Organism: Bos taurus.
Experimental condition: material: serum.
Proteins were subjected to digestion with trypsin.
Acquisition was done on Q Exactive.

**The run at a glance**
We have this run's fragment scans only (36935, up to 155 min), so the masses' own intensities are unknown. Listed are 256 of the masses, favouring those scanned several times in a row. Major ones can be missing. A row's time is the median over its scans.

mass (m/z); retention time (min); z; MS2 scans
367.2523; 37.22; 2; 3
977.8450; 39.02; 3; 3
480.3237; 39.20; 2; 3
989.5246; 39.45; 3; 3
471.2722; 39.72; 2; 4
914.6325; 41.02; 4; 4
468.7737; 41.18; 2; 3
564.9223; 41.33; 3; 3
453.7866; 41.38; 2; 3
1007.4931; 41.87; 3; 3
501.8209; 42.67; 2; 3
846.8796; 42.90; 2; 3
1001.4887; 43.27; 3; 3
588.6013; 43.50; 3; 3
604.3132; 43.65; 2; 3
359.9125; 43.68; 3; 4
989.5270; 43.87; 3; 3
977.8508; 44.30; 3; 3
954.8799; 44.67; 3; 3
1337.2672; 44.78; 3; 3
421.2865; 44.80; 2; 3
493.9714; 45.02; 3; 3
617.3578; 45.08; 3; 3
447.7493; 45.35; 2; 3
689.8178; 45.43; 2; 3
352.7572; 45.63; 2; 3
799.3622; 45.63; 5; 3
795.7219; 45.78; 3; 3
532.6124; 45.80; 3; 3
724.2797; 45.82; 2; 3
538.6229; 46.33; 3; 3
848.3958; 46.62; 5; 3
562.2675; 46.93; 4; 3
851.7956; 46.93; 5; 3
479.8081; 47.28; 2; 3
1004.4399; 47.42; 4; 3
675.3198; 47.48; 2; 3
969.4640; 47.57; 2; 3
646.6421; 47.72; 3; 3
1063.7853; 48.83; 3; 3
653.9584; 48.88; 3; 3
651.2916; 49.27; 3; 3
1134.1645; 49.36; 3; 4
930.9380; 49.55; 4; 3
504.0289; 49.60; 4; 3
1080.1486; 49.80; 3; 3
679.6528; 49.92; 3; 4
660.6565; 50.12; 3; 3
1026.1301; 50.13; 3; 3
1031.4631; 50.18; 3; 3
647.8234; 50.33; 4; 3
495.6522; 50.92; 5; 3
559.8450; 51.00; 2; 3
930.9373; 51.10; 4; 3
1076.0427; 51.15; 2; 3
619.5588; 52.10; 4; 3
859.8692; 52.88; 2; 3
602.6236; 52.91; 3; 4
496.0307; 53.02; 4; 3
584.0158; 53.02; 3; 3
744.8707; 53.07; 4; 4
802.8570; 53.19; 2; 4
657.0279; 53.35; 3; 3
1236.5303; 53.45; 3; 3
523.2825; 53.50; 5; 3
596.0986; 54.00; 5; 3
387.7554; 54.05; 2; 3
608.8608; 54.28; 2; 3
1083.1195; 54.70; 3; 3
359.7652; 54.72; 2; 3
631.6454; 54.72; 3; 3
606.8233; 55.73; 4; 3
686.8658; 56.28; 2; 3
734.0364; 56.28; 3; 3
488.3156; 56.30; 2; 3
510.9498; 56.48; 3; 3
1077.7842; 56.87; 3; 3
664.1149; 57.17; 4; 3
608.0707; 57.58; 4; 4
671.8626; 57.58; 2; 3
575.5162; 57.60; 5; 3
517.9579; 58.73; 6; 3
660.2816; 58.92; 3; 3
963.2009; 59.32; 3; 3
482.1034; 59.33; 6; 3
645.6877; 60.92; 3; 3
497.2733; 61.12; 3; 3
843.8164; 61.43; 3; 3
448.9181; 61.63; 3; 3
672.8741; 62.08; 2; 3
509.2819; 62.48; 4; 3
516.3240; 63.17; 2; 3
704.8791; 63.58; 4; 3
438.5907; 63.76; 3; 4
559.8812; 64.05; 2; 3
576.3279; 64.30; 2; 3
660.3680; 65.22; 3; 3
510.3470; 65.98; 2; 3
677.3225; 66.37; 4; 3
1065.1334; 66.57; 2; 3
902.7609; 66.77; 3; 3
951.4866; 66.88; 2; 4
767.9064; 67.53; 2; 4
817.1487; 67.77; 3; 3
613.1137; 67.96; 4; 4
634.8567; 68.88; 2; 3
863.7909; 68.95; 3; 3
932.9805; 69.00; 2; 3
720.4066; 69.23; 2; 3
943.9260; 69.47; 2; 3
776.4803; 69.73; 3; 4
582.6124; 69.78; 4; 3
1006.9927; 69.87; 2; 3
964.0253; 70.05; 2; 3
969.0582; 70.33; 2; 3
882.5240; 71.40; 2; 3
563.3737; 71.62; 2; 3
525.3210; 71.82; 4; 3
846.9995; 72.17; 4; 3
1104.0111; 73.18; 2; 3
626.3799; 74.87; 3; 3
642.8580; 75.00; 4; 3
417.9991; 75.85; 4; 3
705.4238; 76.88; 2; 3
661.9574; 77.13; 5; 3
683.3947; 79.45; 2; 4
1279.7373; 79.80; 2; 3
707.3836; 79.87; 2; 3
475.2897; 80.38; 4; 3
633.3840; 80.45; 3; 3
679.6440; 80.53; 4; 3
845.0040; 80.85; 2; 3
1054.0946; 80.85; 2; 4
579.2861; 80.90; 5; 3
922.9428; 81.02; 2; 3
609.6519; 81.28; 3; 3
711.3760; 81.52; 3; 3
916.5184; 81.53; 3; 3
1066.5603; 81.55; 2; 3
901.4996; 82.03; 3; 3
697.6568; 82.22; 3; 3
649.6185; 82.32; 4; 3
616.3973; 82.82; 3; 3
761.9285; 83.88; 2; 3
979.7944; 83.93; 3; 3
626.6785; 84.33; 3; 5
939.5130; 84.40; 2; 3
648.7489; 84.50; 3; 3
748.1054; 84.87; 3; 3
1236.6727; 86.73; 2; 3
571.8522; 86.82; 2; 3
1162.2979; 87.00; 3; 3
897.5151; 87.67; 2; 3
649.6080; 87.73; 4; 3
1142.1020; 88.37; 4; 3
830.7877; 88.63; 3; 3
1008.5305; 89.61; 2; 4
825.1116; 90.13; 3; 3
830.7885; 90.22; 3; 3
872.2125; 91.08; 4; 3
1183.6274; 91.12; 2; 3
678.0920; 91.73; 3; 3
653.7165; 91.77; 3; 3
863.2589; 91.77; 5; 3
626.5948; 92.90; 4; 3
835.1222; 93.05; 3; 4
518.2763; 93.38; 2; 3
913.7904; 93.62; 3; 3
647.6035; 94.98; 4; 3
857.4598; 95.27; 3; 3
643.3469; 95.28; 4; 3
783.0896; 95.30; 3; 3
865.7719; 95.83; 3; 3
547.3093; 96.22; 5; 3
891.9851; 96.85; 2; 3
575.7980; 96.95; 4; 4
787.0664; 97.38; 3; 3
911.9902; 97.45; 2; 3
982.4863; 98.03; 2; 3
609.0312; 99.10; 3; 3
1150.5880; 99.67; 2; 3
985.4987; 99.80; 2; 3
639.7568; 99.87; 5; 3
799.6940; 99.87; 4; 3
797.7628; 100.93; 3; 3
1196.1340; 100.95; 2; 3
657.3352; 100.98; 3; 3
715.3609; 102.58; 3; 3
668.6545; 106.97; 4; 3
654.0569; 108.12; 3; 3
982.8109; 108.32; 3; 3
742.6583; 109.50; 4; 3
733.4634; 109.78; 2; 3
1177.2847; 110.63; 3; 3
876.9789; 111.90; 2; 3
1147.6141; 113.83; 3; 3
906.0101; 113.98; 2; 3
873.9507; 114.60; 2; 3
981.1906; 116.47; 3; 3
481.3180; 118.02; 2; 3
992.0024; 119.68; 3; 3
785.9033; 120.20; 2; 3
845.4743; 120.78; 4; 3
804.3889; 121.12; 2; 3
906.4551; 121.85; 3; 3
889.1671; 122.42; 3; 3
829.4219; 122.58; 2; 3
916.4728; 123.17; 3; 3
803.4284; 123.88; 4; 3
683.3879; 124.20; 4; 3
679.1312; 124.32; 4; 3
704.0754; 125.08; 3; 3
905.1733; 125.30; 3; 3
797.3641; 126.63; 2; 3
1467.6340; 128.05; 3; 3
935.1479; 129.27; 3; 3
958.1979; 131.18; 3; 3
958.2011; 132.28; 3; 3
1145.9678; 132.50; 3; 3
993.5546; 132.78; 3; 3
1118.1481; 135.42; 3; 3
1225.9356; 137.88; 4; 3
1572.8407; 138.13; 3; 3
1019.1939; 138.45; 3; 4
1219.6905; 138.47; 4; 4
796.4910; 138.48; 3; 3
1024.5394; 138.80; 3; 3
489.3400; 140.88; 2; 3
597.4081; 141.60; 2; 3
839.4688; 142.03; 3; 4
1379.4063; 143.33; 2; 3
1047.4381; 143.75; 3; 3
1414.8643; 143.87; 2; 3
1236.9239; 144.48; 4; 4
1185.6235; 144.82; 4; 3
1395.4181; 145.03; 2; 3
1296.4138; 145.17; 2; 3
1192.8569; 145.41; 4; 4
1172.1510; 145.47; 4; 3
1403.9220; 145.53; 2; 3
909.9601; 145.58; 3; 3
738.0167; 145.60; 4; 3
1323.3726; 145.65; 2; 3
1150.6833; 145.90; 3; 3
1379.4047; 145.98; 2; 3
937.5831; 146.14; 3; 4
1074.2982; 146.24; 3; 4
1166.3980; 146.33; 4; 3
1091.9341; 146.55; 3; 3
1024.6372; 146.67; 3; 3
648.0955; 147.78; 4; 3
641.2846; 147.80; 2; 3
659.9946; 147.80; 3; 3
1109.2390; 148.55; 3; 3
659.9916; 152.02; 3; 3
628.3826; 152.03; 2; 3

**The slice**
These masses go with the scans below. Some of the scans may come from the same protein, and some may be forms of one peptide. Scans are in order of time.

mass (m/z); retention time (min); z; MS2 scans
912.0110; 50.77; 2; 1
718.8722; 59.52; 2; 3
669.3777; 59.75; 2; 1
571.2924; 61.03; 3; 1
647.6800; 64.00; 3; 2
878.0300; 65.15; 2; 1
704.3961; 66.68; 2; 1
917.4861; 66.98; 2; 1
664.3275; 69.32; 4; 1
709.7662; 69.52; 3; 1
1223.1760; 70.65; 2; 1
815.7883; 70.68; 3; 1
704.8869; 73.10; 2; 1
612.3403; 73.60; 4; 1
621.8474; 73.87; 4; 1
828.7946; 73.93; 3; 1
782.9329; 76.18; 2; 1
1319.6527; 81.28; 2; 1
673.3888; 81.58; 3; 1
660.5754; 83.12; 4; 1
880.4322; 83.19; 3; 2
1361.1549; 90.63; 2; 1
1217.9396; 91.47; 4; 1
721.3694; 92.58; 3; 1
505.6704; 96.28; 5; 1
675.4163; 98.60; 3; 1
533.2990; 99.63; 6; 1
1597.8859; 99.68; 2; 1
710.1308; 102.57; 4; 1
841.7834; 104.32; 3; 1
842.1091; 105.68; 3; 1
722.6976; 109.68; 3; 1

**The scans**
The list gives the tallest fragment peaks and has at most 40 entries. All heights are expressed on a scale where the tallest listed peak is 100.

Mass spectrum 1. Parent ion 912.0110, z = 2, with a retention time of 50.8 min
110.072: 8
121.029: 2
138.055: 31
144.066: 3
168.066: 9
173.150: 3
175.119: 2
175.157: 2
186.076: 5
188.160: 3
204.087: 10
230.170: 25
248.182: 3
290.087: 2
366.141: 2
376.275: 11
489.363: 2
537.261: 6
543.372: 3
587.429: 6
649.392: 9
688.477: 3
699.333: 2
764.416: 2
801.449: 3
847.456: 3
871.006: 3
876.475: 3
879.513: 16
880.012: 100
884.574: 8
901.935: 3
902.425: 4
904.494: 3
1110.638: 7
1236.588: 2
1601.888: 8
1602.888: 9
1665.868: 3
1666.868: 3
Match: [TMT6plex]-K[TMT6plex]TSHM[Oxidation]DC[Carbamidomethyl]IK[TMT6plex] (prob. 0.90)
Source protein: Serotransferrin (TF, Q29443)
Peak annotations: imm H (110.072), tag ion (230.170), y1+ (376.275), y2+ (489.363), b1+ (587.429), y3+ (649.392), b2+ (688.477), y4+ (764.416), y5-CH4SO+ (847.456), prec-CH4SO++ (880.012), b6-CH4SO+ (1110.638), y8+ (1236.588)

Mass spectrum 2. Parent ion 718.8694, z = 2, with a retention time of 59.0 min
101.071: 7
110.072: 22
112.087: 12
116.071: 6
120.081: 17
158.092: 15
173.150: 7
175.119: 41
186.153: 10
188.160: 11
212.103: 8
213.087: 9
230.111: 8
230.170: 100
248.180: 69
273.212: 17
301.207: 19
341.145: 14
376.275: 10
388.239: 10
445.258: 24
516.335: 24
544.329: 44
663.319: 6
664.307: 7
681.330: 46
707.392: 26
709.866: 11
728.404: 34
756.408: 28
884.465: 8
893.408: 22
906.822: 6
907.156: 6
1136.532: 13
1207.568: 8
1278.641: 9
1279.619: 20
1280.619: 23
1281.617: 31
Match: [TMT6plex]-ASGVPDQFSGSR (prob. 0.75)
Peak annotations: imm Q (101.071), imm R-NH3 (112.087), imm F (120.081), y1-NH3+ (158.092), y1+ (175.119), int PD (213.087), tag ion (230.170), a1+ (273.212), b1+ (301.207), int PDQ (341.145), b2+ (388.239), b3+ (445.258), a4+ (516.335), b4+ (544.329), y6-H2O+ (663.319), y6-NH3+ (664.307), y6+ (681.330), prec-H2O++ (709.866), b6+ (756.408), b7+ (884.465), y8+ (893.408), y11+ (1136.532)

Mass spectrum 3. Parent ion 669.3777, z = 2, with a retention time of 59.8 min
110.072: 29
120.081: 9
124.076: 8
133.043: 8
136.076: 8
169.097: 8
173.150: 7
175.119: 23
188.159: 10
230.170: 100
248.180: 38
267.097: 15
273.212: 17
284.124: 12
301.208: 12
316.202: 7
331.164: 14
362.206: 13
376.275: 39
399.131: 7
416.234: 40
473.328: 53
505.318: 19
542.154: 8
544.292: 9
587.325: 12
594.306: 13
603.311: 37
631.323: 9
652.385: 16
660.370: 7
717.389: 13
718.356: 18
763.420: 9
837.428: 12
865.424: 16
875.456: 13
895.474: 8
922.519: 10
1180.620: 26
Match: [TMT6plex]-ADQSSFPK[TMT6plex] (prob. 0.99)
Source protein: Serotransferrin (TF, Q29443)
Peak annotations: imm F (120.081), tag ion (230.170), a1+ (273.212), b1+ (301.208), y1+ (376.275), b2+ (416.234), y2+ (473.328), b3+ (544.292), b4+ (631.323), prec-H2O++ (660.370), b5+ (718.356), a6+ (837.428), b6+ (865.424), y6+ (922.519)

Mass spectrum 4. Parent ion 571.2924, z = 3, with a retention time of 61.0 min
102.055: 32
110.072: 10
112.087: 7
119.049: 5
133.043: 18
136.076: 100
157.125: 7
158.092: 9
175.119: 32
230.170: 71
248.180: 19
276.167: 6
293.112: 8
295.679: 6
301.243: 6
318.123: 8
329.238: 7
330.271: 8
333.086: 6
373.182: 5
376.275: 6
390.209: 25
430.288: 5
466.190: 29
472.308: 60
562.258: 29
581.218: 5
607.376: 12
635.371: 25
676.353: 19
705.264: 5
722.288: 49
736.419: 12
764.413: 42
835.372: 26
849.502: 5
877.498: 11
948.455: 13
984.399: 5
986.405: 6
Match: K[TMT6plex]NYELLC[Carbamidomethyl]GDNTR (prob. 0.95)
Source protein: Serotransferrin (TF, Q29443)
Peak annotations: imm E (102.055), imm R-NH3 (112.087), imm C(cam) (133.043), imm Y (136.076), y1-NH3+ (158.092), y1+ (175.119), tag ion (230.170), y2+ (276.167), int YE (293.112), a1+ (330.271), int C[Carbamidomethyl]GD (333.086), y3-NH3+ (373.182), y3+ (390.209), b2+ (472.308), y5+ (562.258), a3+ (607.376), b3+ (635.371), y6-NH3+ (705.264), y6+ (722.288), a4+ (736.419), b4+ (764.413), y7+ (835.372), a5+ (849.502), b5+ (877.498), y8+ (948.455)

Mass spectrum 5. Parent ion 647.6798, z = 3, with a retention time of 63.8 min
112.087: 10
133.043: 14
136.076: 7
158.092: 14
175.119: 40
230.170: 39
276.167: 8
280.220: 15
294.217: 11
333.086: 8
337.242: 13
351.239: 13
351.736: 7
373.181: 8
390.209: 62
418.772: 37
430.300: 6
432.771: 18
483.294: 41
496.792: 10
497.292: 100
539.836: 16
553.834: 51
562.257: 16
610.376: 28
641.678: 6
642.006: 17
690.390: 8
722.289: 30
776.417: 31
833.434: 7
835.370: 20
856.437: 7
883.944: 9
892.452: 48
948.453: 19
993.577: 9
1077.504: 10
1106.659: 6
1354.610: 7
Compared with scan 4, this peptide measures about 229.16 Da heavier. Recurring here: scan 4's y1+, y2+, y3+, y5+, y6+, y7+ and y8+. Shifted by that mass: scan 4's b4+ to 993.577, b5+ to 1106.659.
Match: [TMT6plex]-K[TMT6plex]NYELLC[Carbamidomethyl]GDNTR (prob. 0.99)
Source protein: Serotransferrin (TF, Q29443)
Peak annotations: imm R-NH3 (112.087), imm C(cam) (133.043), imm Y (136.076), y1-NH3+ (158.092), y1+ (175.119), tag ion (230.170), y2+ (276.167), b1++ (294.217), int C[Carbamidomethyl]GD (333.086), b2++ (351.239), y3-NH3+ (373.181), y3+ (390.209), b3++ (432.771), b4++ (497.292), b5++ (553.834), y5+ (562.257), b6++ (610.376), prec-H2O+++ (641.678), prec-NH3+++ (642.006), b7++ (690.390), y6+ (722.289), b9++ (776.417), b10++ (833.434), y7+ (835.370), y8+ (948.453), b4+ (993.577), y9+ (1077.504), b5+ (1106.659), y11+ (1354.610)

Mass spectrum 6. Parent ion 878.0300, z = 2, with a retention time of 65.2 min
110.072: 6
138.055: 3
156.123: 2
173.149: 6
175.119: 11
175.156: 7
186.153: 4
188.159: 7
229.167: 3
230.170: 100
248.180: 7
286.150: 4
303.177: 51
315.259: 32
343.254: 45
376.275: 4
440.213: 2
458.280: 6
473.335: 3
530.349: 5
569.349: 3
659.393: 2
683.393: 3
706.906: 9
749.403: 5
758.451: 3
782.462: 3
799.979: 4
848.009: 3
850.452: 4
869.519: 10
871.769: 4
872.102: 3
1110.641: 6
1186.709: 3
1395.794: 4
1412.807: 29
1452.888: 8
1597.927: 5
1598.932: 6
Match: [TMT6plex]-LPENVVVK[TMT6plex]DQR (prob. 0.99)
Source protein: Serpin A3-5 (SERPINA3-5, A2I7N1)
Peak annotations: y1+ (175.119), tag ion (230.170), y2-NH3+ (286.150), y2+ (303.177), a1+ (315.259), b1+ (343.254), int PENV (440.213), b3+ (569.349), b4+ (683.393), y10++ (706.906), b5+ (782.462), prec-NH3++ (869.519), y8+ (1186.709), y10+ (1412.807), b9+ (1452.888)

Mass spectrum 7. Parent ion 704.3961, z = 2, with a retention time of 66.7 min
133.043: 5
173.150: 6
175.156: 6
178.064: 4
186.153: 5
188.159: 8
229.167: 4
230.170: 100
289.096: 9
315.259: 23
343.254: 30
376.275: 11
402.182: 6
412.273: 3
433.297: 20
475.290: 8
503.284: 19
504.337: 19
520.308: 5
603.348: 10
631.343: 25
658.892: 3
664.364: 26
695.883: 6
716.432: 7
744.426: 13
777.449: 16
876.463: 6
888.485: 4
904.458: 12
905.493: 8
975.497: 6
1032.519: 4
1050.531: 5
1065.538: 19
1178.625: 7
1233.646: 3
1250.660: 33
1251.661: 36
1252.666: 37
Match: [TMT6plex]-LC[Carbamidomethyl]QLC[Carbamidomethyl]AGK[TMT6plex] (prob. 0.99)
Source protein: Serotransferrin (TF, Q29443)
Peak annotations: imm C(cam) (133.043), tag ion (230.170), int C[Carbamidomethyl]Q (289.096), a1+ (315.259), b1+ (343.254), y1+ (376.275), int C[Carbamidomethyl]QL (402.182), y2+ (433.297), a2+ (475.290), b2+ (503.284), y3+ (504.337), a3+ (603.348), b3+ (631.343), y4+ (664.364), prec-NH3++ (695.883), a4+ (716.432), b4+ (744.426), y5+ (777.449), a5+ (876.463), y6-NH3+ (888.485), b5+ (904.458), b6+ (975.497), b7+ (1032.519), y7+ (1065.538)

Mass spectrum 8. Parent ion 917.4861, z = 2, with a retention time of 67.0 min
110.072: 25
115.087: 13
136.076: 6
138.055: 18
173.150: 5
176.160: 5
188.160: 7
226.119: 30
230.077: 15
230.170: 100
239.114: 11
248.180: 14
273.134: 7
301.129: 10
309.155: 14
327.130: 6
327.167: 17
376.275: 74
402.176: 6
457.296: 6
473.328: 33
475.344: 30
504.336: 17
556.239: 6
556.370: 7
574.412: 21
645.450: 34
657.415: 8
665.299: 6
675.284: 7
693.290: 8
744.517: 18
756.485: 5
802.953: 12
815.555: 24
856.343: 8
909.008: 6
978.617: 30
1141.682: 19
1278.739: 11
Match: DNPQTHYYAVAVVK[TMT6plex] (prob. 0.99)
Source protein: Serotransferrin (TF, Q29443)
Peak annotations: imm H (110.072), imm Y (136.076), int PQ (226.119), b2+ (230.077), tag ion (230.170), int TH (239.114), int HY-CO (273.134), int HY (301.129), int PQT-H2O (309.155), b3+ (327.130), int PQT (327.167), y1+ (376.275), int THY (402.176), y2+ (475.344), b5+ (556.239), y3+ (574.412), y4+ (645.450), a6+ (665.299), b6-H2O+ (675.284), b6+ (693.290), y5+ (744.517), y12++ (802.953), y6+ (815.555), y7+ (978.617), y8+ (1141.682), y9+ (1278.739)

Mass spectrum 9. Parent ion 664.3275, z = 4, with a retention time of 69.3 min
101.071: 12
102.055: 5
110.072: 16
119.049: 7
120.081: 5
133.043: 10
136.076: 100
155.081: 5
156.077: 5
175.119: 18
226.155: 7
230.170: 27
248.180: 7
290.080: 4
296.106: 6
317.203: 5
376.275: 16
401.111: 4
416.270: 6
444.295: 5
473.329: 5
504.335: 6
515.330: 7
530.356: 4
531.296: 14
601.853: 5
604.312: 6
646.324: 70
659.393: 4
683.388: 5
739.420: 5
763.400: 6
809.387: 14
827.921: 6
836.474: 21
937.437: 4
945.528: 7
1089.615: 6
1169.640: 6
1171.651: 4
Match: [TMT6plex]-SVDNYQEC[Carbamidomethyl]YLAM[Oxidation]VPSHAVVAR (prob. 0.90)
Source protein: a variant or close relative of Serotransferrin (TF, Q29443)
Peak annotations: imm Q (101.071), imm E (102.055), imm H (110.072), imm C(cam) (133.043), imm Y (136.076), y1+ (175.119), tag ion (230.170), int EC[Carbamidomethyl] (290.080), b1+ (317.203), b2+ (416.270), y4+ (444.295), y5+ (515.330), b3+ (531.296), y7+ (739.420), y8+ (836.474), y11-CH4SO+ (1089.615)

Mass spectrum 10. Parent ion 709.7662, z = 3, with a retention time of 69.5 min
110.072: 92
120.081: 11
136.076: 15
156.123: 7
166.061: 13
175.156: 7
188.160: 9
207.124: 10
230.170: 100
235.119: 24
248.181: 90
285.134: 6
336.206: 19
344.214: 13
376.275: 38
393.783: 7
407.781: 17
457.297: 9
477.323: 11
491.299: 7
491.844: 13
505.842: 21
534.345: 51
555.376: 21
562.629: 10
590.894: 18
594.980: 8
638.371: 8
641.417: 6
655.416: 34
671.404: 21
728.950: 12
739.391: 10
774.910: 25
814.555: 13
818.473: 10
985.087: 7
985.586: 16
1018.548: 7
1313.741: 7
Match: [TMT6plex]-NLK[TMT6plex]PVVAEFHGTK[TMT6plex] (prob. 0.99)
Source protein: Serotransferrin (TF, Q29443)
Peak annotations: imm H (110.072), imm F (120.081), tag ion (230.170), int FH (285.134), y4++ (336.206), b1+ (344.214), y1+ (376.275), b3++ (407.781), b2+ (457.297), y2+ (477.323), b5++ (505.842), y3+ (534.345), b6++ (555.376), b7++ (590.894), b8++ (655.416), y4+ (671.404), b9++ (728.950), b3+ (814.555), y5+ (818.473), y7+ (1018.548), y10+ (1313.741)

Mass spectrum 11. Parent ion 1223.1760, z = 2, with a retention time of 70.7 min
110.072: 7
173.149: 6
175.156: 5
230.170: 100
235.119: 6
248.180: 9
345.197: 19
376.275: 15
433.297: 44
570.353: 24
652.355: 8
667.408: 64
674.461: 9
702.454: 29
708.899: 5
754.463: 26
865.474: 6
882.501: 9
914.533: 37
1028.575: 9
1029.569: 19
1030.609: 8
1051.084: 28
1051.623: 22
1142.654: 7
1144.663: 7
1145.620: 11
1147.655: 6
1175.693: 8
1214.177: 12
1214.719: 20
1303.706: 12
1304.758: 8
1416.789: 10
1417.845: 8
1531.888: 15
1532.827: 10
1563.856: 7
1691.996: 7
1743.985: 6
Match: [TMT6plex]-DK[TMT6plex]PDNFQLFQSPHGK[TMT6plex] (prob. 0.99)
Source protein: Serotransferrin (TF, Q29443)
Peak annotations: imm H (110.072), tag ion (230.170), int PH (235.119), b1+ (345.197), y1+ (376.275), y2+ (433.297), y3+ (570.353), b7++ (652.355), y4+ (667.408), a2+ (674.461), b2+ (702.454), b8++ (708.899), y6-NH3+ (865.474), y6+ (882.501), b4+ (914.533), b5+ (1028.575), y7+ (1029.569), y14++ (1051.084), y8+ (1142.654), prec-H2O++ (1214.177), b7+ (1303.706), b8+ (1416.789), b9+ (1563.856)

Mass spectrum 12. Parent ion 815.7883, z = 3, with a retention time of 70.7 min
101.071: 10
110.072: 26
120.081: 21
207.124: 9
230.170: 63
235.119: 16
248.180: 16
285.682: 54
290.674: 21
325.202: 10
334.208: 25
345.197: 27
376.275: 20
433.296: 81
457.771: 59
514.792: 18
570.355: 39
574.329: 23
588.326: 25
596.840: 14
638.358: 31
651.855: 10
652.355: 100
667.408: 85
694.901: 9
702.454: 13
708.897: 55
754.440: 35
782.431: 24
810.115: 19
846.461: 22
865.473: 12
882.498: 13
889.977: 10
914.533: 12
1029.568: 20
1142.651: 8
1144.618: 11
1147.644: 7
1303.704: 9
The same neutral mass as scan 11, in a different charge state and at about the same time. Recurring here: scan 11's b8++, y1+, y2+, y3+, y4+, y6+, y7+ and y8+.
Match: [TMT6plex]-DK[TMT6plex]PDNFQLFQSPHGK[TMT6plex] (prob. 0.99)
Source protein: Serotransferrin (TF, Q29443)
Peak annotations: imm Q (101.071), imm H (110.072), imm F (120.081), int PH-CO (207.124), tag ion (230.170), int PH (235.119), y3++ (285.682), y4++ (334.208), b1+ (345.197), y1+ (376.275), y2+ (433.296), b4++ (457.771), b5++ (514.792), y3+ (570.355), b6++ (588.326), b7++ (652.355), y4+ (667.408), b2+ (702.454), b8++ (708.897), y5+ (754.440), b9++ (782.431), prec-NH3+++ (810.115), b10++ (846.461), y6-NH3+ (865.473), y6+ (882.498), b11++ (889.977), b4+ (914.533), y7+ (1029.568), y8+ (1142.651), b7+ (1303.704)

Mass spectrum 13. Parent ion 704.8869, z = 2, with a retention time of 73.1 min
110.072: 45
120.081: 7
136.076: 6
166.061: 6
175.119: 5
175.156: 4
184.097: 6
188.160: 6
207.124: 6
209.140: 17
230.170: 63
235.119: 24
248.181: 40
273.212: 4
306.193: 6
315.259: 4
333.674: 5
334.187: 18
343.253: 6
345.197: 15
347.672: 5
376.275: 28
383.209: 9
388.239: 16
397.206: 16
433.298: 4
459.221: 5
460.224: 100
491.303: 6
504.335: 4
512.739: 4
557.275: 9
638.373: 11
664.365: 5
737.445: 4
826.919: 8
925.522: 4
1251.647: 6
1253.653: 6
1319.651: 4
Compared with scan 7, the neutral mass is about 0.98 Da heavier. The peaks in common include scan 7's b1+, y1+, y2+, y3+ and y4+.
Match: [TMT6plex]-LC[Carbamidomethyl]Q[Deamidated]LC[Carbamidomethyl]AGK[TMT6plex] (prob. 0.75)
Source protein: Serotransferrin (TF, Q29443), if the peptide is right
Peak annotations: tag ion (230.170), a1+ (315.259), b1+ (343.253), y1+ (376.275), y2+ (433.298), y3+ (504.335), y4+ (664.365)

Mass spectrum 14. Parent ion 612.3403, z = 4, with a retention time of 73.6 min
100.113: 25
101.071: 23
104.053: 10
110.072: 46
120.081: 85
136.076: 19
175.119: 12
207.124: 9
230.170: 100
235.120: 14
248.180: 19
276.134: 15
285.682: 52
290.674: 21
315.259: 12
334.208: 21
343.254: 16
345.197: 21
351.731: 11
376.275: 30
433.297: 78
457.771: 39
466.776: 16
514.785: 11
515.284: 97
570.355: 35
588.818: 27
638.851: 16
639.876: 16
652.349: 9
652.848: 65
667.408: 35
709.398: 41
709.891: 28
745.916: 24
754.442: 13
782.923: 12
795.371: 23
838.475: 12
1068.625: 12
Compared with scan 12, the neutral mass is about 0.99 Da heavier. The peaks in common include scan 12's b4++, y1+, y2+, y3+, y3++, y4+, y4++ and y5+. Moved by the same mass, divided by the ion's charge: that scan's b5++ to 515.284, b6++ to 588.818, b7++ to 652.848, b9++ to 782.923.
Match: [TMT6plex]-DK[TMT6plex]PDN[Deamidated]FQLFQSPHGK[TMT6plex] (prob. 0.55) or [TMT6plex]-DK[TMT6plex]PDNFQ[Deamidated]LFQSPHGK[TMT6plex] (prob. 0.15)
Source protein: Serotransferrin (TF, Q29443), if the peptide is right
Peak annotations (top candidate): imm Q (101.071), imm H (110.072), imm F (120.081), int PH-CO (207.124), tag ion (230.170), int PH (235.120), int FQ (276.134), y3++ (285.682), y4++ (334.208), b1+ (345.197), b2++ (351.731), y1+ (376.275), y2+ (433.297), b4++ (457.771), b5++ (515.284), y3+ (570.355), b6++ (588.818), b7++ (652.848), y4+ (667.408), y5+ (754.442), b9++ (782.923)

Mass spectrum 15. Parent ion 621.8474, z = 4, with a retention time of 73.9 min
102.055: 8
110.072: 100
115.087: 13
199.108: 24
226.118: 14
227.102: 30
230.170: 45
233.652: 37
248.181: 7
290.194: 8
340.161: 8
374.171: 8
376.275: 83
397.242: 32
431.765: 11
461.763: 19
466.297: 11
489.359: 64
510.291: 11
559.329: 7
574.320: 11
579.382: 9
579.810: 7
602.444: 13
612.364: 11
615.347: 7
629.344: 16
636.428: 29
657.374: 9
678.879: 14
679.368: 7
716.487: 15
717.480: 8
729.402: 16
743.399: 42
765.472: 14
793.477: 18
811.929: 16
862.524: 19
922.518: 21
Match: [TMT6plex]-VTEARPGSMVVEHPEFLK[TMT6plex] (prob. 0.99)
Source protein: Gelsolin (GSN, F1N1I6)
Peak annotations: imm E (102.055), imm H (110.072), int PE-CO (199.108), int PE (227.102), tag ion (230.170), int PEF (374.171), y1+ (376.275), y5++ (431.765), y2+ (489.359), b3+ (559.329), b9++ (579.810), b10++ (629.344), y3+ (636.428), b11++ (678.879), y10++ (729.402), b12++ (743.399), y4+ (765.472), b13++ (811.929), y5+ (862.524)

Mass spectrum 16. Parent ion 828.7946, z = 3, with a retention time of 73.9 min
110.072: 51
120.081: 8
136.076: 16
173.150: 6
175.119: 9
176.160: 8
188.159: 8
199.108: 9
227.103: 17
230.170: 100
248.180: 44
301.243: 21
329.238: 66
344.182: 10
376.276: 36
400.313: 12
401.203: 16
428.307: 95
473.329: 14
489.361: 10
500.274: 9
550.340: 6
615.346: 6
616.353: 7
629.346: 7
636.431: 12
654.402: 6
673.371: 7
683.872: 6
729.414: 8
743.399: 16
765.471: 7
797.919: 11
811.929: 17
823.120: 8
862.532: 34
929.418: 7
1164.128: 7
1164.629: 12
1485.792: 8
Same neutral mass as scan 15, at another charge and at about the same time. Shared peaks include that scan's b12++, b13++, y1+, y2+, y3+, y4+, y5+ and y10++.
Match: [TMT6plex]-VTEARPGSMVVEHPEFLK[TMT6plex] (prob. 0.99)
Source protein: Gelsolin (GSN, F1N1I6)
Peak annotations: imm H (110.072), imm F (120.081), int PE-CO (199.108), int PE (227.103), tag ion (230.170), a1+ (301.243), b1+ (329.238), y1+ (376.276), y2+ (489.361), b10++ (629.346), y3+ (636.431), y10++ (729.414), b12++ (743.399), y4+ (765.471), b13++ (811.929), prec-NH3+++ (823.120), y5+ (862.532), b12+ (1485.792)

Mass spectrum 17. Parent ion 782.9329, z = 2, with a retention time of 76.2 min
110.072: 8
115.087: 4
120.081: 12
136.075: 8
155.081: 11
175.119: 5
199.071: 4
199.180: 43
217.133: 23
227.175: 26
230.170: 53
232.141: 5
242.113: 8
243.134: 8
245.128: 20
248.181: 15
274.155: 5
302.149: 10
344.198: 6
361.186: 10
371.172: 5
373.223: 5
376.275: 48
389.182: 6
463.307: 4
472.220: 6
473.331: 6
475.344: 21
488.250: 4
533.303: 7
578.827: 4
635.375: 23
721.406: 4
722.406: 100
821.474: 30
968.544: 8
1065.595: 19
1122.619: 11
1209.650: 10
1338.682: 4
Match: ILESGPFVSC[Carbamidomethyl]VK[TMT6plex] (prob. 0.99)
Source protein: Serotransferrin (TF, Q29443)
Peak annotations: imm F (120.081), int GP (155.081), a2+ (199.180), int PF-CO (217.133), b2+ (227.175), tag ion (230.170), int SGP (242.113), int LE (243.134), int PF (245.128), int GPF (302.149), int PFV (344.198), y1+ (376.275), int SGPF (389.182), y2+ (475.344), y7++ (533.303), y3+ (635.375), y4+ (722.406), y5+ (821.474), y6+ (968.544), y7+ (1065.595), y8+ (1122.619), y9+ (1209.650), y10+ (1338.682)

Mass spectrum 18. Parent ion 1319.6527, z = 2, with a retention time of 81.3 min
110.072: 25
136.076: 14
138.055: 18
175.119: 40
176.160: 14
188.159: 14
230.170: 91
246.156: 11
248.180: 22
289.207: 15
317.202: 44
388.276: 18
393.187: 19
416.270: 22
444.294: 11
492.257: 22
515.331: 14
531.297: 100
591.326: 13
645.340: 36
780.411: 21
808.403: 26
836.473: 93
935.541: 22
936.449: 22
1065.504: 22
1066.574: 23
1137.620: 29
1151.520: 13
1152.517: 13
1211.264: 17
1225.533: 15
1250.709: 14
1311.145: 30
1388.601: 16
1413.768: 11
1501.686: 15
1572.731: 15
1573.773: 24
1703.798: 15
Compared with scan 9, the neutral mass is about 15.99 Da lighter. Shared peaks include that scan's b1+, b2+, b3+, y1+, y4+, y5+ and y8+.
Match: [TMT6plex]-SVDNYQEC[Carbamidomethyl]YLAMVPSHAVVAR (prob. 0.99)
Source protein: a variant or close relative of Serotransferrin (TF, Q29443)
Peak annotations: imm H (110.072), imm Y (136.076), y1+ (175.119), tag ion (230.170), y2+ (246.156), a1+ (289.207), b1+ (317.202), a2+ (388.276), int PSHA (393.187), b2+ (416.270), y4+ (444.294), int PSHAV (492.257), y5+ (515.331), b3+ (531.297), int PSHAVV (591.326), b4+ (645.340), a5+ (780.411), b5+ (808.403), y8+ (836.473), y9+ (935.541), b7+ (1065.504), y10+ (1066.574), y11+ (1137.620), b8+ (1225.533), y12+ (1250.709), prec-NH3++ (1311.145), b9+ (1388.601), y13+ (1413.768), b10+ (1501.686), b11+ (1572.731)

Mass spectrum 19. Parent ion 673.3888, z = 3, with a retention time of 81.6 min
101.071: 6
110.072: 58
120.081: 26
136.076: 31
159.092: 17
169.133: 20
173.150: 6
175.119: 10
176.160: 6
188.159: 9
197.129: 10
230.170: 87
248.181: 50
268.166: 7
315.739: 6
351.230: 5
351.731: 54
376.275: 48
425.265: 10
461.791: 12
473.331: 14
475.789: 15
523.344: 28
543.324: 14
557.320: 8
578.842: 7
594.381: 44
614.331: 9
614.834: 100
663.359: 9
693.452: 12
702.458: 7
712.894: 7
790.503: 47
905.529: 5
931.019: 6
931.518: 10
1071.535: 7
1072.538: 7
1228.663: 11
Match: [TMT6plex]-K[TMT6plex]DFTYDPVAFK[TMT6plex] (prob. 0.99)
Source protein: Maltase-glucoamylase (MGAM, A0ABI0NWJ5)
Peak annotations: imm F (120.081), imm Y (136.076), int PV-CO (169.133), int PV (197.129), tag ion (230.170), int PVA (268.166), b2++ (351.731), y1+ (376.275), b3++ (425.265), b4++ (475.789), y2+ (523.344), b5++ (557.320), y3+ (594.381), b6++ (614.834), b7++ (663.359), y4+ (693.452), b2+ (702.458), b8++ (712.894), y5+ (790.503), y6+ (905.529), b6+ (1228.663)

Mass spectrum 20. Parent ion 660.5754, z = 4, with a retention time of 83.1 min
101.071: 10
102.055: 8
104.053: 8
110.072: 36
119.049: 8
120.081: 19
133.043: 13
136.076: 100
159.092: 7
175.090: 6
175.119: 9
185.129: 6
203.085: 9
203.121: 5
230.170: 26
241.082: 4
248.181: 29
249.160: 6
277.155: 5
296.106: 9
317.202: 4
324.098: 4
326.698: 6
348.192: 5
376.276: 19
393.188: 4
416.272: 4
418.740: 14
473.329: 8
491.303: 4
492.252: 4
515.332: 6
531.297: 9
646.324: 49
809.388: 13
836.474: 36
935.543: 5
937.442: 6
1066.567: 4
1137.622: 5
Match: [TMT6plex]-SVDDYQEC[Carbamidomethyl]YLAMVPSHAVVAR (prob. 0.99)
Source protein: Serotransferrin (TF, Q29443)
Peak annotations: imm Q (101.071), imm E (102.055), imm M (104.053), imm H (110.072), imm C(cam) (133.043), imm Y (136.076), int AM-CO (175.090), y1+ (175.119), int LA (185.129), int AM (203.085), tag ion (230.170), int YL-CO (249.160), int YL (277.155), b1+ (317.202), y6++ (326.698), int YLA (348.192), int PSHA (393.188), b2+ (416.272), y8++ (418.740), y5+ (515.332), b3+ (531.297), b4+ (646.324), b5+ (809.388), y8+ (836.474), y9+ (935.543), b6+ (937.442), y11+ (1137.622)

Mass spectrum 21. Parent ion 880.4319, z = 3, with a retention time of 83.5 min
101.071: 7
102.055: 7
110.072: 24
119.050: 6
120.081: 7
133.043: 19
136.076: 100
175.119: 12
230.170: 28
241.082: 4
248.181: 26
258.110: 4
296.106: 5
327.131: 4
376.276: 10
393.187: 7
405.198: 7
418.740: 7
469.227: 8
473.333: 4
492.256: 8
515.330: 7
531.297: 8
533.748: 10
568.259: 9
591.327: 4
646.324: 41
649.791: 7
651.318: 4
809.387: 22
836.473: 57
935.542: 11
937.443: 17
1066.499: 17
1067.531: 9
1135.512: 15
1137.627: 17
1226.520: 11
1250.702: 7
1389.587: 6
Same neutral mass as scan 20, at another charge and at about the same time. Shared peaks include that scan's b5+, b6+, y1+, y5+, y8+, y8++, y9+ and y11+.
Match: [TMT6plex]-SVDDYQEC[Carbamidomethyl]YLAMVPSHAVVAR (prob. 0.99)
Source protein: Serotransferrin (TF, Q29443)
Peak annotations: imm Q (101.071), imm E (102.055), imm H (110.072), imm C(cam) (133.043), imm Y (136.076), y1+ (175.119), tag ion (230.170), int QE (258.110), int PSHA (393.187), y8++ (418.740), int PSHAV (492.256), y5+ (515.330), b3+ (531.297), int PSHAVV (591.327), b4+ (646.324), b5+ (809.387), y8+ (836.473), y9+ (935.542), b6+ (937.443), y11+ (1137.627), b8+ (1226.520), y12+ (1250.702), b9+ (1389.587)

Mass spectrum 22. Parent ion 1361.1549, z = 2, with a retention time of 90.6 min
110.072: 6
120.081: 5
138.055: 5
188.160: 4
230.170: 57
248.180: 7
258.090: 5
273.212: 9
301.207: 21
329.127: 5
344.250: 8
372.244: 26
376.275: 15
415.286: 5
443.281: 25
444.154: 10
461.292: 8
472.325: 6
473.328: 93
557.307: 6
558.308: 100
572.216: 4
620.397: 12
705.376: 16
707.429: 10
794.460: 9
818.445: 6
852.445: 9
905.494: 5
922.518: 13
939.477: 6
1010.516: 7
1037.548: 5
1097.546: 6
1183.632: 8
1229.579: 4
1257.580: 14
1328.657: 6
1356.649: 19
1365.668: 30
Relative to scan 3, this peptide measures about 1383.55 Da heavier. Recurring here: scan 3's b1+, y1+, y2+ and y6+.
Match: [TMT6plex]-AAAN[Deamidated]FFSASC[Carbamidomethyl]VPC[Carbamidomethyl]ADQSSFPK[TMT6plex] (prob. 0.99)
Source protein: Serotransferrin (TF, Q29443)
Peak annotations: imm F (120.081), tag ion (230.170), int PC[Carbamidomethyl] (258.090), a1+ (273.212), b1+ (301.207), int PC[Carbamidomethyl]A (329.127), a2+ (344.250), b2+ (372.244), y1+ (376.275), a3+ (415.286), b3+ (443.281), int PC[Carbamidomethyl]AD (444.154), y2+ (473.328), b4+ (558.308), int PC[Carbamidomethyl]ADQ (572.216), y3+ (620.397), b5+ (705.376), y4+ (707.429), y5+ (794.460), b6+ (852.445), y6-NH3+ (905.494), y6+ (922.518), b7+ (939.477), b8+ (1010.516), y7+ (1037.548), b9+ (1097.546), a10+ (1229.579), b10+ (1257.580), a11+ (1328.657), b11+ (1356.649), y10+ (1365.668)

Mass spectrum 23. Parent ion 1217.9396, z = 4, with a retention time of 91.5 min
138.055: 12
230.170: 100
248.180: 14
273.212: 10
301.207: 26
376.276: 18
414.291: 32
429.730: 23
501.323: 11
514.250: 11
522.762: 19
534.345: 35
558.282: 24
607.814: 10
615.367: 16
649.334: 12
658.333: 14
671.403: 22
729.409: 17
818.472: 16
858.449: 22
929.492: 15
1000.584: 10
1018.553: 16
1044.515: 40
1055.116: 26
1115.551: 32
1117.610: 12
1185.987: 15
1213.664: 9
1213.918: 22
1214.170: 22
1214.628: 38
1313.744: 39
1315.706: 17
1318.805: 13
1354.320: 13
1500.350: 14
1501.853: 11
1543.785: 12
Against scan 10, this peptide measures about 2741.45 Da heavier. The peaks in common include that scan's y1+, y3+, y4+, y5+, y7+ and y10+.
Match: [TMT6plex]-AISNNEADAVTLDGGLVYEAGLK[TMT6plex]PNNLK[TMT6plex]PVVAEFHGTK[TMT6plex] (prob. 0.90)
Source protein: Serotransferrin (TF, Q29443)
Peak annotations: tag ion (230.170), a1+ (273.212), b1+ (301.207), y1+ (376.276), b2+ (414.291), b3+ (501.323), y3+ (534.345), b4+ (615.367), y4+ (671.403), b5+ (729.409), y5+ (818.472), b6+ (858.449), b7+ (929.492), y21+++ (1000.584), y7+ (1018.553), b8+ (1044.515), y15++ (1055.116), b9+ (1115.551), y8+ (1117.610), b28+++ (1185.987), prec-NH3++++ (1213.664), prec-NH3++++ M+1 (1213.918), prec-NH3++++ M+2 (1214.170), b10+ (1214.628), y10+ (1313.744), y18++ (1318.805), y19++ (1354.320), b13+ (1543.785)

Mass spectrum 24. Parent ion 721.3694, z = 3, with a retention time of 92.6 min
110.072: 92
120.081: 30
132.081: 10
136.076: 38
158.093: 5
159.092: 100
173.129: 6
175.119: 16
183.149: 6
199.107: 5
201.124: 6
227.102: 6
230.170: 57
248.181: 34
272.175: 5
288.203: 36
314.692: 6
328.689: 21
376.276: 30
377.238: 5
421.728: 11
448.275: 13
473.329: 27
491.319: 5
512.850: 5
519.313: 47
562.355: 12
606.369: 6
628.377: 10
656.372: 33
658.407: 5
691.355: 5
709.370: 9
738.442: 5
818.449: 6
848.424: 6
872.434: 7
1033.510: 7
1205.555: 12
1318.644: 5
Match: [TMT6plex]-FAAHWLGDNAATWSDLR at M+2 (prob. 0.99)
Source protein: Maltase-glucoamylase (MGAM, A0ABI0NWJ5)
Peak annotations: imm H (110.072), imm F (120.081), y1-NH3+ (158.093), imm W (159.092), y1+ (175.119), tag ion (230.170), y2+ (288.203), b4++ (328.689), b1+ (377.238), b5++ (421.728), b2+ (448.275), a3+ (491.319), b3+ (519.313), a4+ (628.377), b4+ (656.372), y7+ (848.424), y9+ (1033.510), y11+ (1205.555), y12+ (1318.644)

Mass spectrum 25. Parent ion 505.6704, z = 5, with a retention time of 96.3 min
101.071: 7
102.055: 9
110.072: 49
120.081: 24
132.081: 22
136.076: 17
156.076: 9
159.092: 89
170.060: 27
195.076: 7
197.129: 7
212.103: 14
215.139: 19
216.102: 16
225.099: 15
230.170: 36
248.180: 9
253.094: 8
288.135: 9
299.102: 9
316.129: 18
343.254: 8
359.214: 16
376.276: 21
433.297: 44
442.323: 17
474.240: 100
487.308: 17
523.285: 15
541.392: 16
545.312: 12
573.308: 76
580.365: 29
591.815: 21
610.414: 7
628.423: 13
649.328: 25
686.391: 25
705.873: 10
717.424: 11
Match: [TMT6plex]-EDVIWELLN[Deamidated]HAQEHFGK[TMT6plex] (prob. 0.98)
Source protein: Serotransferrin (TF, Q29443)
Peak annotations: imm Q (101.071), imm E (102.055), imm H (110.072), imm F (120.081), imm W (159.092), int N[Deamidated]H-CO (225.099), tag ion (230.170), int N[Deamidated]H (253.094), int WE-CO (288.135), int WE (316.129), b1+ (359.214), y1+ (376.276), y2+ (433.297), b2+ (474.240), y7++ (523.285), a3+ (545.312), b3+ (573.308), y3+ (580.365), y8++ (591.815), y9++ (649.328), b4+ (686.391), y10++ (705.873), y4+ (717.424)

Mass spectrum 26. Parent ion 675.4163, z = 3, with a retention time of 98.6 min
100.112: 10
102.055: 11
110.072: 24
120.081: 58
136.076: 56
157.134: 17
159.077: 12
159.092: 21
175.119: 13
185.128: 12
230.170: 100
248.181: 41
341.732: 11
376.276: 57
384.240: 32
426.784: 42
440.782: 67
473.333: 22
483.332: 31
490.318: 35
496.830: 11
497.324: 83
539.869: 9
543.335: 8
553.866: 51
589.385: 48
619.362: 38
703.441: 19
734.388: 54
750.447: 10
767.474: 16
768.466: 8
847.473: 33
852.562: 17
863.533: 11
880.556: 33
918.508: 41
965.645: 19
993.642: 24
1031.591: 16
Match: [TMT6plex]-RNPLGLIIALDENK[TMT6plex] (prob. 0.99)
Source protein: Maltase-glucoamylase (MGAM, A0ABI0NWJ5)
Peak annotations: imm E (102.055), int IA-CO (157.134), int IA (185.128), tag ion (230.170), y1+ (376.276), b5++ (384.240), b6++ (440.782), y2+ (490.318), b7++ (497.324), b8++ (553.866), b9++ (589.385), y3+ (619.362), b11++ (703.441), y4+ (734.388), b5-NH3+ (750.447), b5+ (767.474), y5+ (847.473), a6+ (852.562), b6-NH3+ (863.533), b6+ (880.556), y6+ (918.508), a7+ (965.645), b7+ (993.642), y7+ (1031.591)

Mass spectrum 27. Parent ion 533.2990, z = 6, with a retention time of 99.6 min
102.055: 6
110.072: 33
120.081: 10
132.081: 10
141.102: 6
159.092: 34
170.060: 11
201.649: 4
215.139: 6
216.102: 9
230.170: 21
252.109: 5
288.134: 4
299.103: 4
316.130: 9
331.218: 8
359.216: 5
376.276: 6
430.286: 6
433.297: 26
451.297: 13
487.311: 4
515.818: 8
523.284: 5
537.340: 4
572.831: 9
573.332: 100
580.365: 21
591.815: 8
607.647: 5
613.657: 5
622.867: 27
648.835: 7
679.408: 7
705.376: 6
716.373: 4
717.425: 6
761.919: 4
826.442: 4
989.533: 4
Against scan 25, this peptide measures about 670.43 Da heavier. Recurring here: that scan's y1+, y2+, y3+, y4+, y7++ and y8++.
Match: [TMT6plex]-TVGGK[TMT6plex]EDVIWELLNHAQEHFGK[TMT6plex] (prob. 0.99)
Source protein: Serotransferrin (TF, Q29443)
Peak annotations: imm E (102.055), imm H (110.072), imm F (120.081), imm W (159.092), tag ion (230.170), int NH (252.109), int WE-CO (288.134), int WE (316.130), b1+ (331.218), y4++ (359.216), y1+ (376.276), b2+ (430.286), y2+ (433.297), b5++ (451.297), b3+ (487.311), b6++ (515.818), y7++ (523.284), b7++ (573.332), y3+ (580.365), y8++ (591.815), b8++ (622.867), y9++ (648.835), b9++ (679.408), y10++ (705.376), y4+ (717.425), y11++ (761.919), y12++ (826.442)

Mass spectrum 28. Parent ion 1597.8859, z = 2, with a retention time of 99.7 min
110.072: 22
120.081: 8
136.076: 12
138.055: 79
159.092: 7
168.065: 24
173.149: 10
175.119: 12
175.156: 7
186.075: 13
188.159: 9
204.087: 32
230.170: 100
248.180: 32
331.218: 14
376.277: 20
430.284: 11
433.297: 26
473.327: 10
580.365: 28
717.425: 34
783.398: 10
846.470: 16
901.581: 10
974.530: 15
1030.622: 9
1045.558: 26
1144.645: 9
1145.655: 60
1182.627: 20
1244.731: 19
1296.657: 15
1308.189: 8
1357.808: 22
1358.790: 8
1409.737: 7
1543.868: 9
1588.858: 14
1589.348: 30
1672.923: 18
Same neutral mass as scan 27, at another charge and at about the same time. The peaks in common include that scan's b1+, b2+, y1+, y2+, y3+ and y4+.
Match: [TMT6plex]-TVGGK[TMT6plex]EDVIWELLNHAQEHFGK[TMT6plex] (prob. 0.99)
Source protein: Serotransferrin (TF, Q29443)
Peak annotations: imm H (110.072), imm F (120.081), imm W (159.092), tag ion (230.170), b1+ (331.218), y1+ (376.277), b2+ (430.284), y2+ (433.297), y3+ (580.365), y4+ (717.425), y5+ (846.470), b5+ (901.581), y6+ (974.530), b6+ (1030.622), y7+ (1045.558), b7+ (1145.655), y8+ (1182.627), b8+ (1244.731), y9+ (1296.657), b19++ (1308.189), b9+ (1357.808), y10+ (1409.737), b10+ (1543.868), prec-H2O++ (1588.858), prec-NH3++ (1589.348), b11+ (1672.923)

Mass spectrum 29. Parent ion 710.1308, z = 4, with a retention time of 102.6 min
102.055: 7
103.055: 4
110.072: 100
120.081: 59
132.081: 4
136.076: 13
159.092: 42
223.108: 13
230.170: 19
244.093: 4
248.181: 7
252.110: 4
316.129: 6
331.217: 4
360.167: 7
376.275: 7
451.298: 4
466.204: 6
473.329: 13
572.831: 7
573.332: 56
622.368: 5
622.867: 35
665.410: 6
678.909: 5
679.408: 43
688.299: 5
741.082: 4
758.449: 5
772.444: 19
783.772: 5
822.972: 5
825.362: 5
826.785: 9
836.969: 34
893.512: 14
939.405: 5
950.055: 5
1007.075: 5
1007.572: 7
Against scan 27, the neutral mass is about 357.26 Da lighter. Recurring here: scan 27's b1+, b5++, b7++, b8++ and b9++. Moved by the same mass: scan 27's y3+ to 223.108 (y2+ here), y4+ to 360.167 (y3+ here).
Match: [TMT6plex]-TVGGK[TMT6plex]EDVIWELLNHAQEHFG (prob. 0.99)
Source protein: Serotransferrin (TF, Q29443)
Peak annotations: imm E (102.055), imm H (110.072), imm F (120.081), imm W (159.092), y2+ (223.108), tag ion (230.170), int NH (252.110), int WE (316.129), b1+ (331.217), y3+ (360.167), b5++ (451.298), int HAQE (466.204), b7++ (573.332), b8++ (622.867), b9++ (679.408), y6+ (688.299), b16+++ (741.082), b10++ (772.444), b17+++ (783.772), y7+ (825.362), b18+++ (826.785), b11++ (836.969), b12++ (893.512), y8+ (939.405), b13++ (950.055), b14++ (1007.075), b14++ M+1 (1007.572)

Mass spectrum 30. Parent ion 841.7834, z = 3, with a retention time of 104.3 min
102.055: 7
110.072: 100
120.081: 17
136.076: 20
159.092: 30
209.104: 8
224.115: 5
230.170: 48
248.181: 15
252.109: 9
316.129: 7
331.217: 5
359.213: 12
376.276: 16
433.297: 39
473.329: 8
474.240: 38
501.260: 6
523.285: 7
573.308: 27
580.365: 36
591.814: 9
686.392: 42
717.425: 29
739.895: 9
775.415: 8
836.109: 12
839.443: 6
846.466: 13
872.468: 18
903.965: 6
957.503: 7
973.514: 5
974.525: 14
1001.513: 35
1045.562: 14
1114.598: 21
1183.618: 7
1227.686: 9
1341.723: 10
Against scan 25, this peptide measures about 0.99 Da lighter. The peaks in common include scan 25's b3+, b4+, y1+, y2+, y3+, y4+, y7++ and y8++.
Match: [TMT6plex]-EDVIWELLNHAQEHFGK[TMT6plex] (prob. 0.99)
Source protein: Serotransferrin (TF, Q29443)
Peak annotations: imm E (102.055), imm H (110.072), imm F (120.081), imm W (159.092), int HA (209.104), int NH-CO (224.115), tag ion (230.170), int NH (252.109), int WE (316.129), a1+ (331.217), b1+ (359.213), y1+ (376.276), y2+ (433.297), b2+ (474.240), y7++ (523.285), b3+ (573.308), y3+ (580.365), y8++ (591.814), b4+ (686.392), y4+ (717.425), b10++ (739.895), b11++ (775.415), prec-NH3+++ (836.109), b12++ (839.443), y5+ (846.466), b5+ (872.468), b13++ (903.965), y6-NH3+ (957.503), a6+ (973.514), y6+ (974.525), b6+ (1001.513), y7+ (1045.562), b7+ (1114.598), b8+ (1227.686), b9+ (1341.723)

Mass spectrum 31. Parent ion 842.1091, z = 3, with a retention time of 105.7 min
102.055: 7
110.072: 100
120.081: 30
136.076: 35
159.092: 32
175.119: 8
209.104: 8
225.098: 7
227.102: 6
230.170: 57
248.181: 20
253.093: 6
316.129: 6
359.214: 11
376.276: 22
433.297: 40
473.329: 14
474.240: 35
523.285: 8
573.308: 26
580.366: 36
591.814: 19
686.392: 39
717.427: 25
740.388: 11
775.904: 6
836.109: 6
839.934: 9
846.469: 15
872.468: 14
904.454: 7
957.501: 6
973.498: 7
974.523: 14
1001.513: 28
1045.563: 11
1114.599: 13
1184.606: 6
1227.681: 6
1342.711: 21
Same neutral mass as scan 25, at another charge, but 9 min later. The peaks in common include scan 25's b3+, b4+, y1+, y2+, y3+, y4+, y7++ and y8++.
Match: [TMT6plex]-EDVIWELLN[Deamidated]HAQEHFGK[TMT6plex] (prob. 0.99)
Source protein: Serotransferrin (TF, Q29443)
Peak annotations: imm E (102.055), imm H (110.072), imm F (120.081), imm W (159.092), int HA (209.104), int N[Deamidated]H-CO (225.098), tag ion (230.170), int N[Deamidated]H (253.093), int WE (316.129), b1+ (359.214), y1+ (376.276), y2+ (433.297), b2+ (474.240), y7++ (523.285), b3+ (573.308), y3+ (580.366), y8++ (591.814), b4+ (686.392), y4+ (717.427), b10++ (740.388), b11++ (775.904), prec-H2O+++ (836.109), b12++ (839.934), y5+ (846.469), b5+ (872.468), b13++ (904.454), y6-NH3+ (957.501), y6+ (974.523), b6+ (1001.513), y7+ (1045.563), b7+ (1114.599), b8+ (1227.681), b9+ (1342.711)

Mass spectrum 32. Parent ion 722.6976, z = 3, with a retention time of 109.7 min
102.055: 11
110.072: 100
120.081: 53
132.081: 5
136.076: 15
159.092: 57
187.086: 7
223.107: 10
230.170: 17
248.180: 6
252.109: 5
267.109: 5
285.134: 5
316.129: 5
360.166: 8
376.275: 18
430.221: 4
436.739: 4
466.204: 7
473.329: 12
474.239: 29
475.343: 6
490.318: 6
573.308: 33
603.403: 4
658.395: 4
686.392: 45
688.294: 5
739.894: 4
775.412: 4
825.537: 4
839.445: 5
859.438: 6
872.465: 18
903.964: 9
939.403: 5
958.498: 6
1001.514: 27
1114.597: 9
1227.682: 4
Relative to scan 30, this peptide measures about 357.26 Da lighter. Recurring here: scan 30's b5+, b6+, b7+, b8+, b10++, b11++, b12++ and b13++. Shifted by that mass: that scan's y3+ to 223.107 (y2+ here), y4+ to 360.166 (y3+ here).
Match: [TMT6plex]-EDVIWELLNHAQEHFG (prob. 0.99)
Source protein: Serotransferrin (TF, Q29443)
Peak annotations: imm E (102.055), imm H (110.072), imm F (120.081), imm W (159.092), y2+ (223.107), tag ion (230.170), int NH (252.109), int EH (267.109), int HF (285.134), int WE (316.129), y3+ (360.166), int HAQE (466.204), b2+ (474.239), b3+ (573.308), a4+ (658.395), b4+ (686.392), b10++ (739.894), b11++ (775.412), b12++ (839.445), b5+ (872.465), b13++ (903.964), y8+ (939.403), b6+ (1001.514), b7+ (1114.597), b8+ (1227.682)

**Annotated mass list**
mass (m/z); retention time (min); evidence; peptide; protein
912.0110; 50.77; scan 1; [TMT6plex]-K[TMT6plex]TSHM[Oxidation]DC[Carbamidomethyl]IK[TMT6plex]; TF
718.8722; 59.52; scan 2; [TMT6plex]-ASGVPDQFSGSR (uncertain); -
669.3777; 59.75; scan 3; [TMT6plex]-ADQSSFPK[TMT6plex]; TF
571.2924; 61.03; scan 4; K[TMT6plex]NYELLC[Carbamidomethyl]GDNTR; TF
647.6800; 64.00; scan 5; [TMT6plex]-K[TMT6plex]NYELLC[Carbamidomethyl]GDNTR; TF
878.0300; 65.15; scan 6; [TMT6plex]-LPENVVVK[TMT6plex]DQR; SERPINA3-5
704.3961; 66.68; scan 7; [TMT6plex]-LC[Carbamidomethyl]QLC[Carbamidomethyl]AGK[TMT6plex]; TF
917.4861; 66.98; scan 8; DNPQTHYYAVAVVK[TMT6plex]; TF
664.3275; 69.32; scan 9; [TMT6plex]-SVDNYQEC[Carbamidomethyl]YLAM[Oxidation]VPSHAVVAR; a variant or close relative of TF
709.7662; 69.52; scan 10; [TMT6plex]-NLK[TMT6plex]PVVAEFHGTK[TMT6plex]; TF
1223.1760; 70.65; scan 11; [TMT6plex]-DK[TMT6plex]PDNFQLFQSPHGK[TMT6plex]; TF
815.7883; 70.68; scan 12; [TMT6plex]-DK[TMT6plex]PDNFQLFQSPHGK[TMT6plex]; TF
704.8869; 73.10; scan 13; [TMT6plex]-LC[Carbamidomethyl]Q[Deamidated]LC[Carbamidomethyl]AGK[TMT6plex] (uncertain); TF, if the peptide is right
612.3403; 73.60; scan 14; [TMT6plex]-DK[TMT6plex]PDN[Deamidated]FQLFQSPHGK[TMT6plex] (uncertain); TF, if the peptide is right
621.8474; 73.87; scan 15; [TMT6plex]-VTEARPGSMVVEHPEFLK[TMT6plex]; GSN
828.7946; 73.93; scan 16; [TMT6plex]-VTEARPGSMVVEHPEFLK[TMT6plex]; GSN
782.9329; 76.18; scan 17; ILESGPFVSC[Carbamidomethyl]VK[TMT6plex]; TF
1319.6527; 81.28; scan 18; [TMT6plex]-SVDNYQEC[Carbamidomethyl]YLAMVPSHAVVAR; a variant or close relative of TF
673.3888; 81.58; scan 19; [TMT6plex]-K[TMT6plex]DFTYDPVAFK[TMT6plex]; MGAM
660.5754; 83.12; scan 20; [TMT6plex]-SVDDYQEC[Carbamidomethyl]YLAMVPSHAVVAR; TF
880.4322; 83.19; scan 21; [TMT6plex]-SVDDYQEC[Carbamidomethyl]YLAMVPSHAVVAR; TF
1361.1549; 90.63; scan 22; [TMT6plex]-AAAN[Deamidated]FFSASC[Carbamidomethyl]VPC[Carbamidomethyl]ADQSSFPK[TMT6plex]; TF
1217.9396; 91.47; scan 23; [TMT6plex]-AISNNEADAVTLDGGLVYEAGLK[TMT6plex]PNNLK[TMT6plex]PVVAEFHGTK[TMT6plex]; TF
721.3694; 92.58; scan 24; [TMT6plex]-FAAHWLGDNAATWSDLR at M+2; MGAM
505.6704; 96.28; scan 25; [TMT6plex]-EDVIWELLN[Deamidated]HAQEHFGK[TMT6plex]; TF
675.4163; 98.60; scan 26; [TMT6plex]-RNPLGLIIALDENK[TMT6plex]; MGAM
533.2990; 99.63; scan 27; [TMT6plex]-TVGGK[TMT6plex]EDVIWELLNHAQEHFGK[TMT6plex]; TF
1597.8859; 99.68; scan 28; [TMT6plex]-TVGGK[TMT6plex]EDVIWELLNHAQEHFGK[TMT6plex]; TF
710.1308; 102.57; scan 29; [TMT6plex]-TVGGK[TMT6plex]EDVIWELLNHAQEHFG; TF
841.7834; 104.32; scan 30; [TMT6plex]-EDVIWELLNHAQEHFGK[TMT6plex]; TF
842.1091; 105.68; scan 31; [TMT6plex]-EDVIWELLN[Deamidated]HAQEHFGK[TMT6plex]; TF
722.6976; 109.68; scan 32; [TMT6plex]-EDVIWELLNHAQEHFG; TF

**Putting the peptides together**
- Scans 1, 3, 4, 5, 7, 8, 9, 10, 11, 12, 17, 18, 20, 21, 22, 23, 25, 27, 28, 29, 30, 31 and 32: 16 peptides of Serotransferrin (TF, Q29443) or of its close relatives. Scans 13 and 14 may belong here too.
- Scans 19, 24 and 26: 3 peptides of Maltase-glucoamylase (MGAM, A0ABI0NWJ5). These scans cover residues 393-403, 593-609 and 807-820 of its 1850 residues.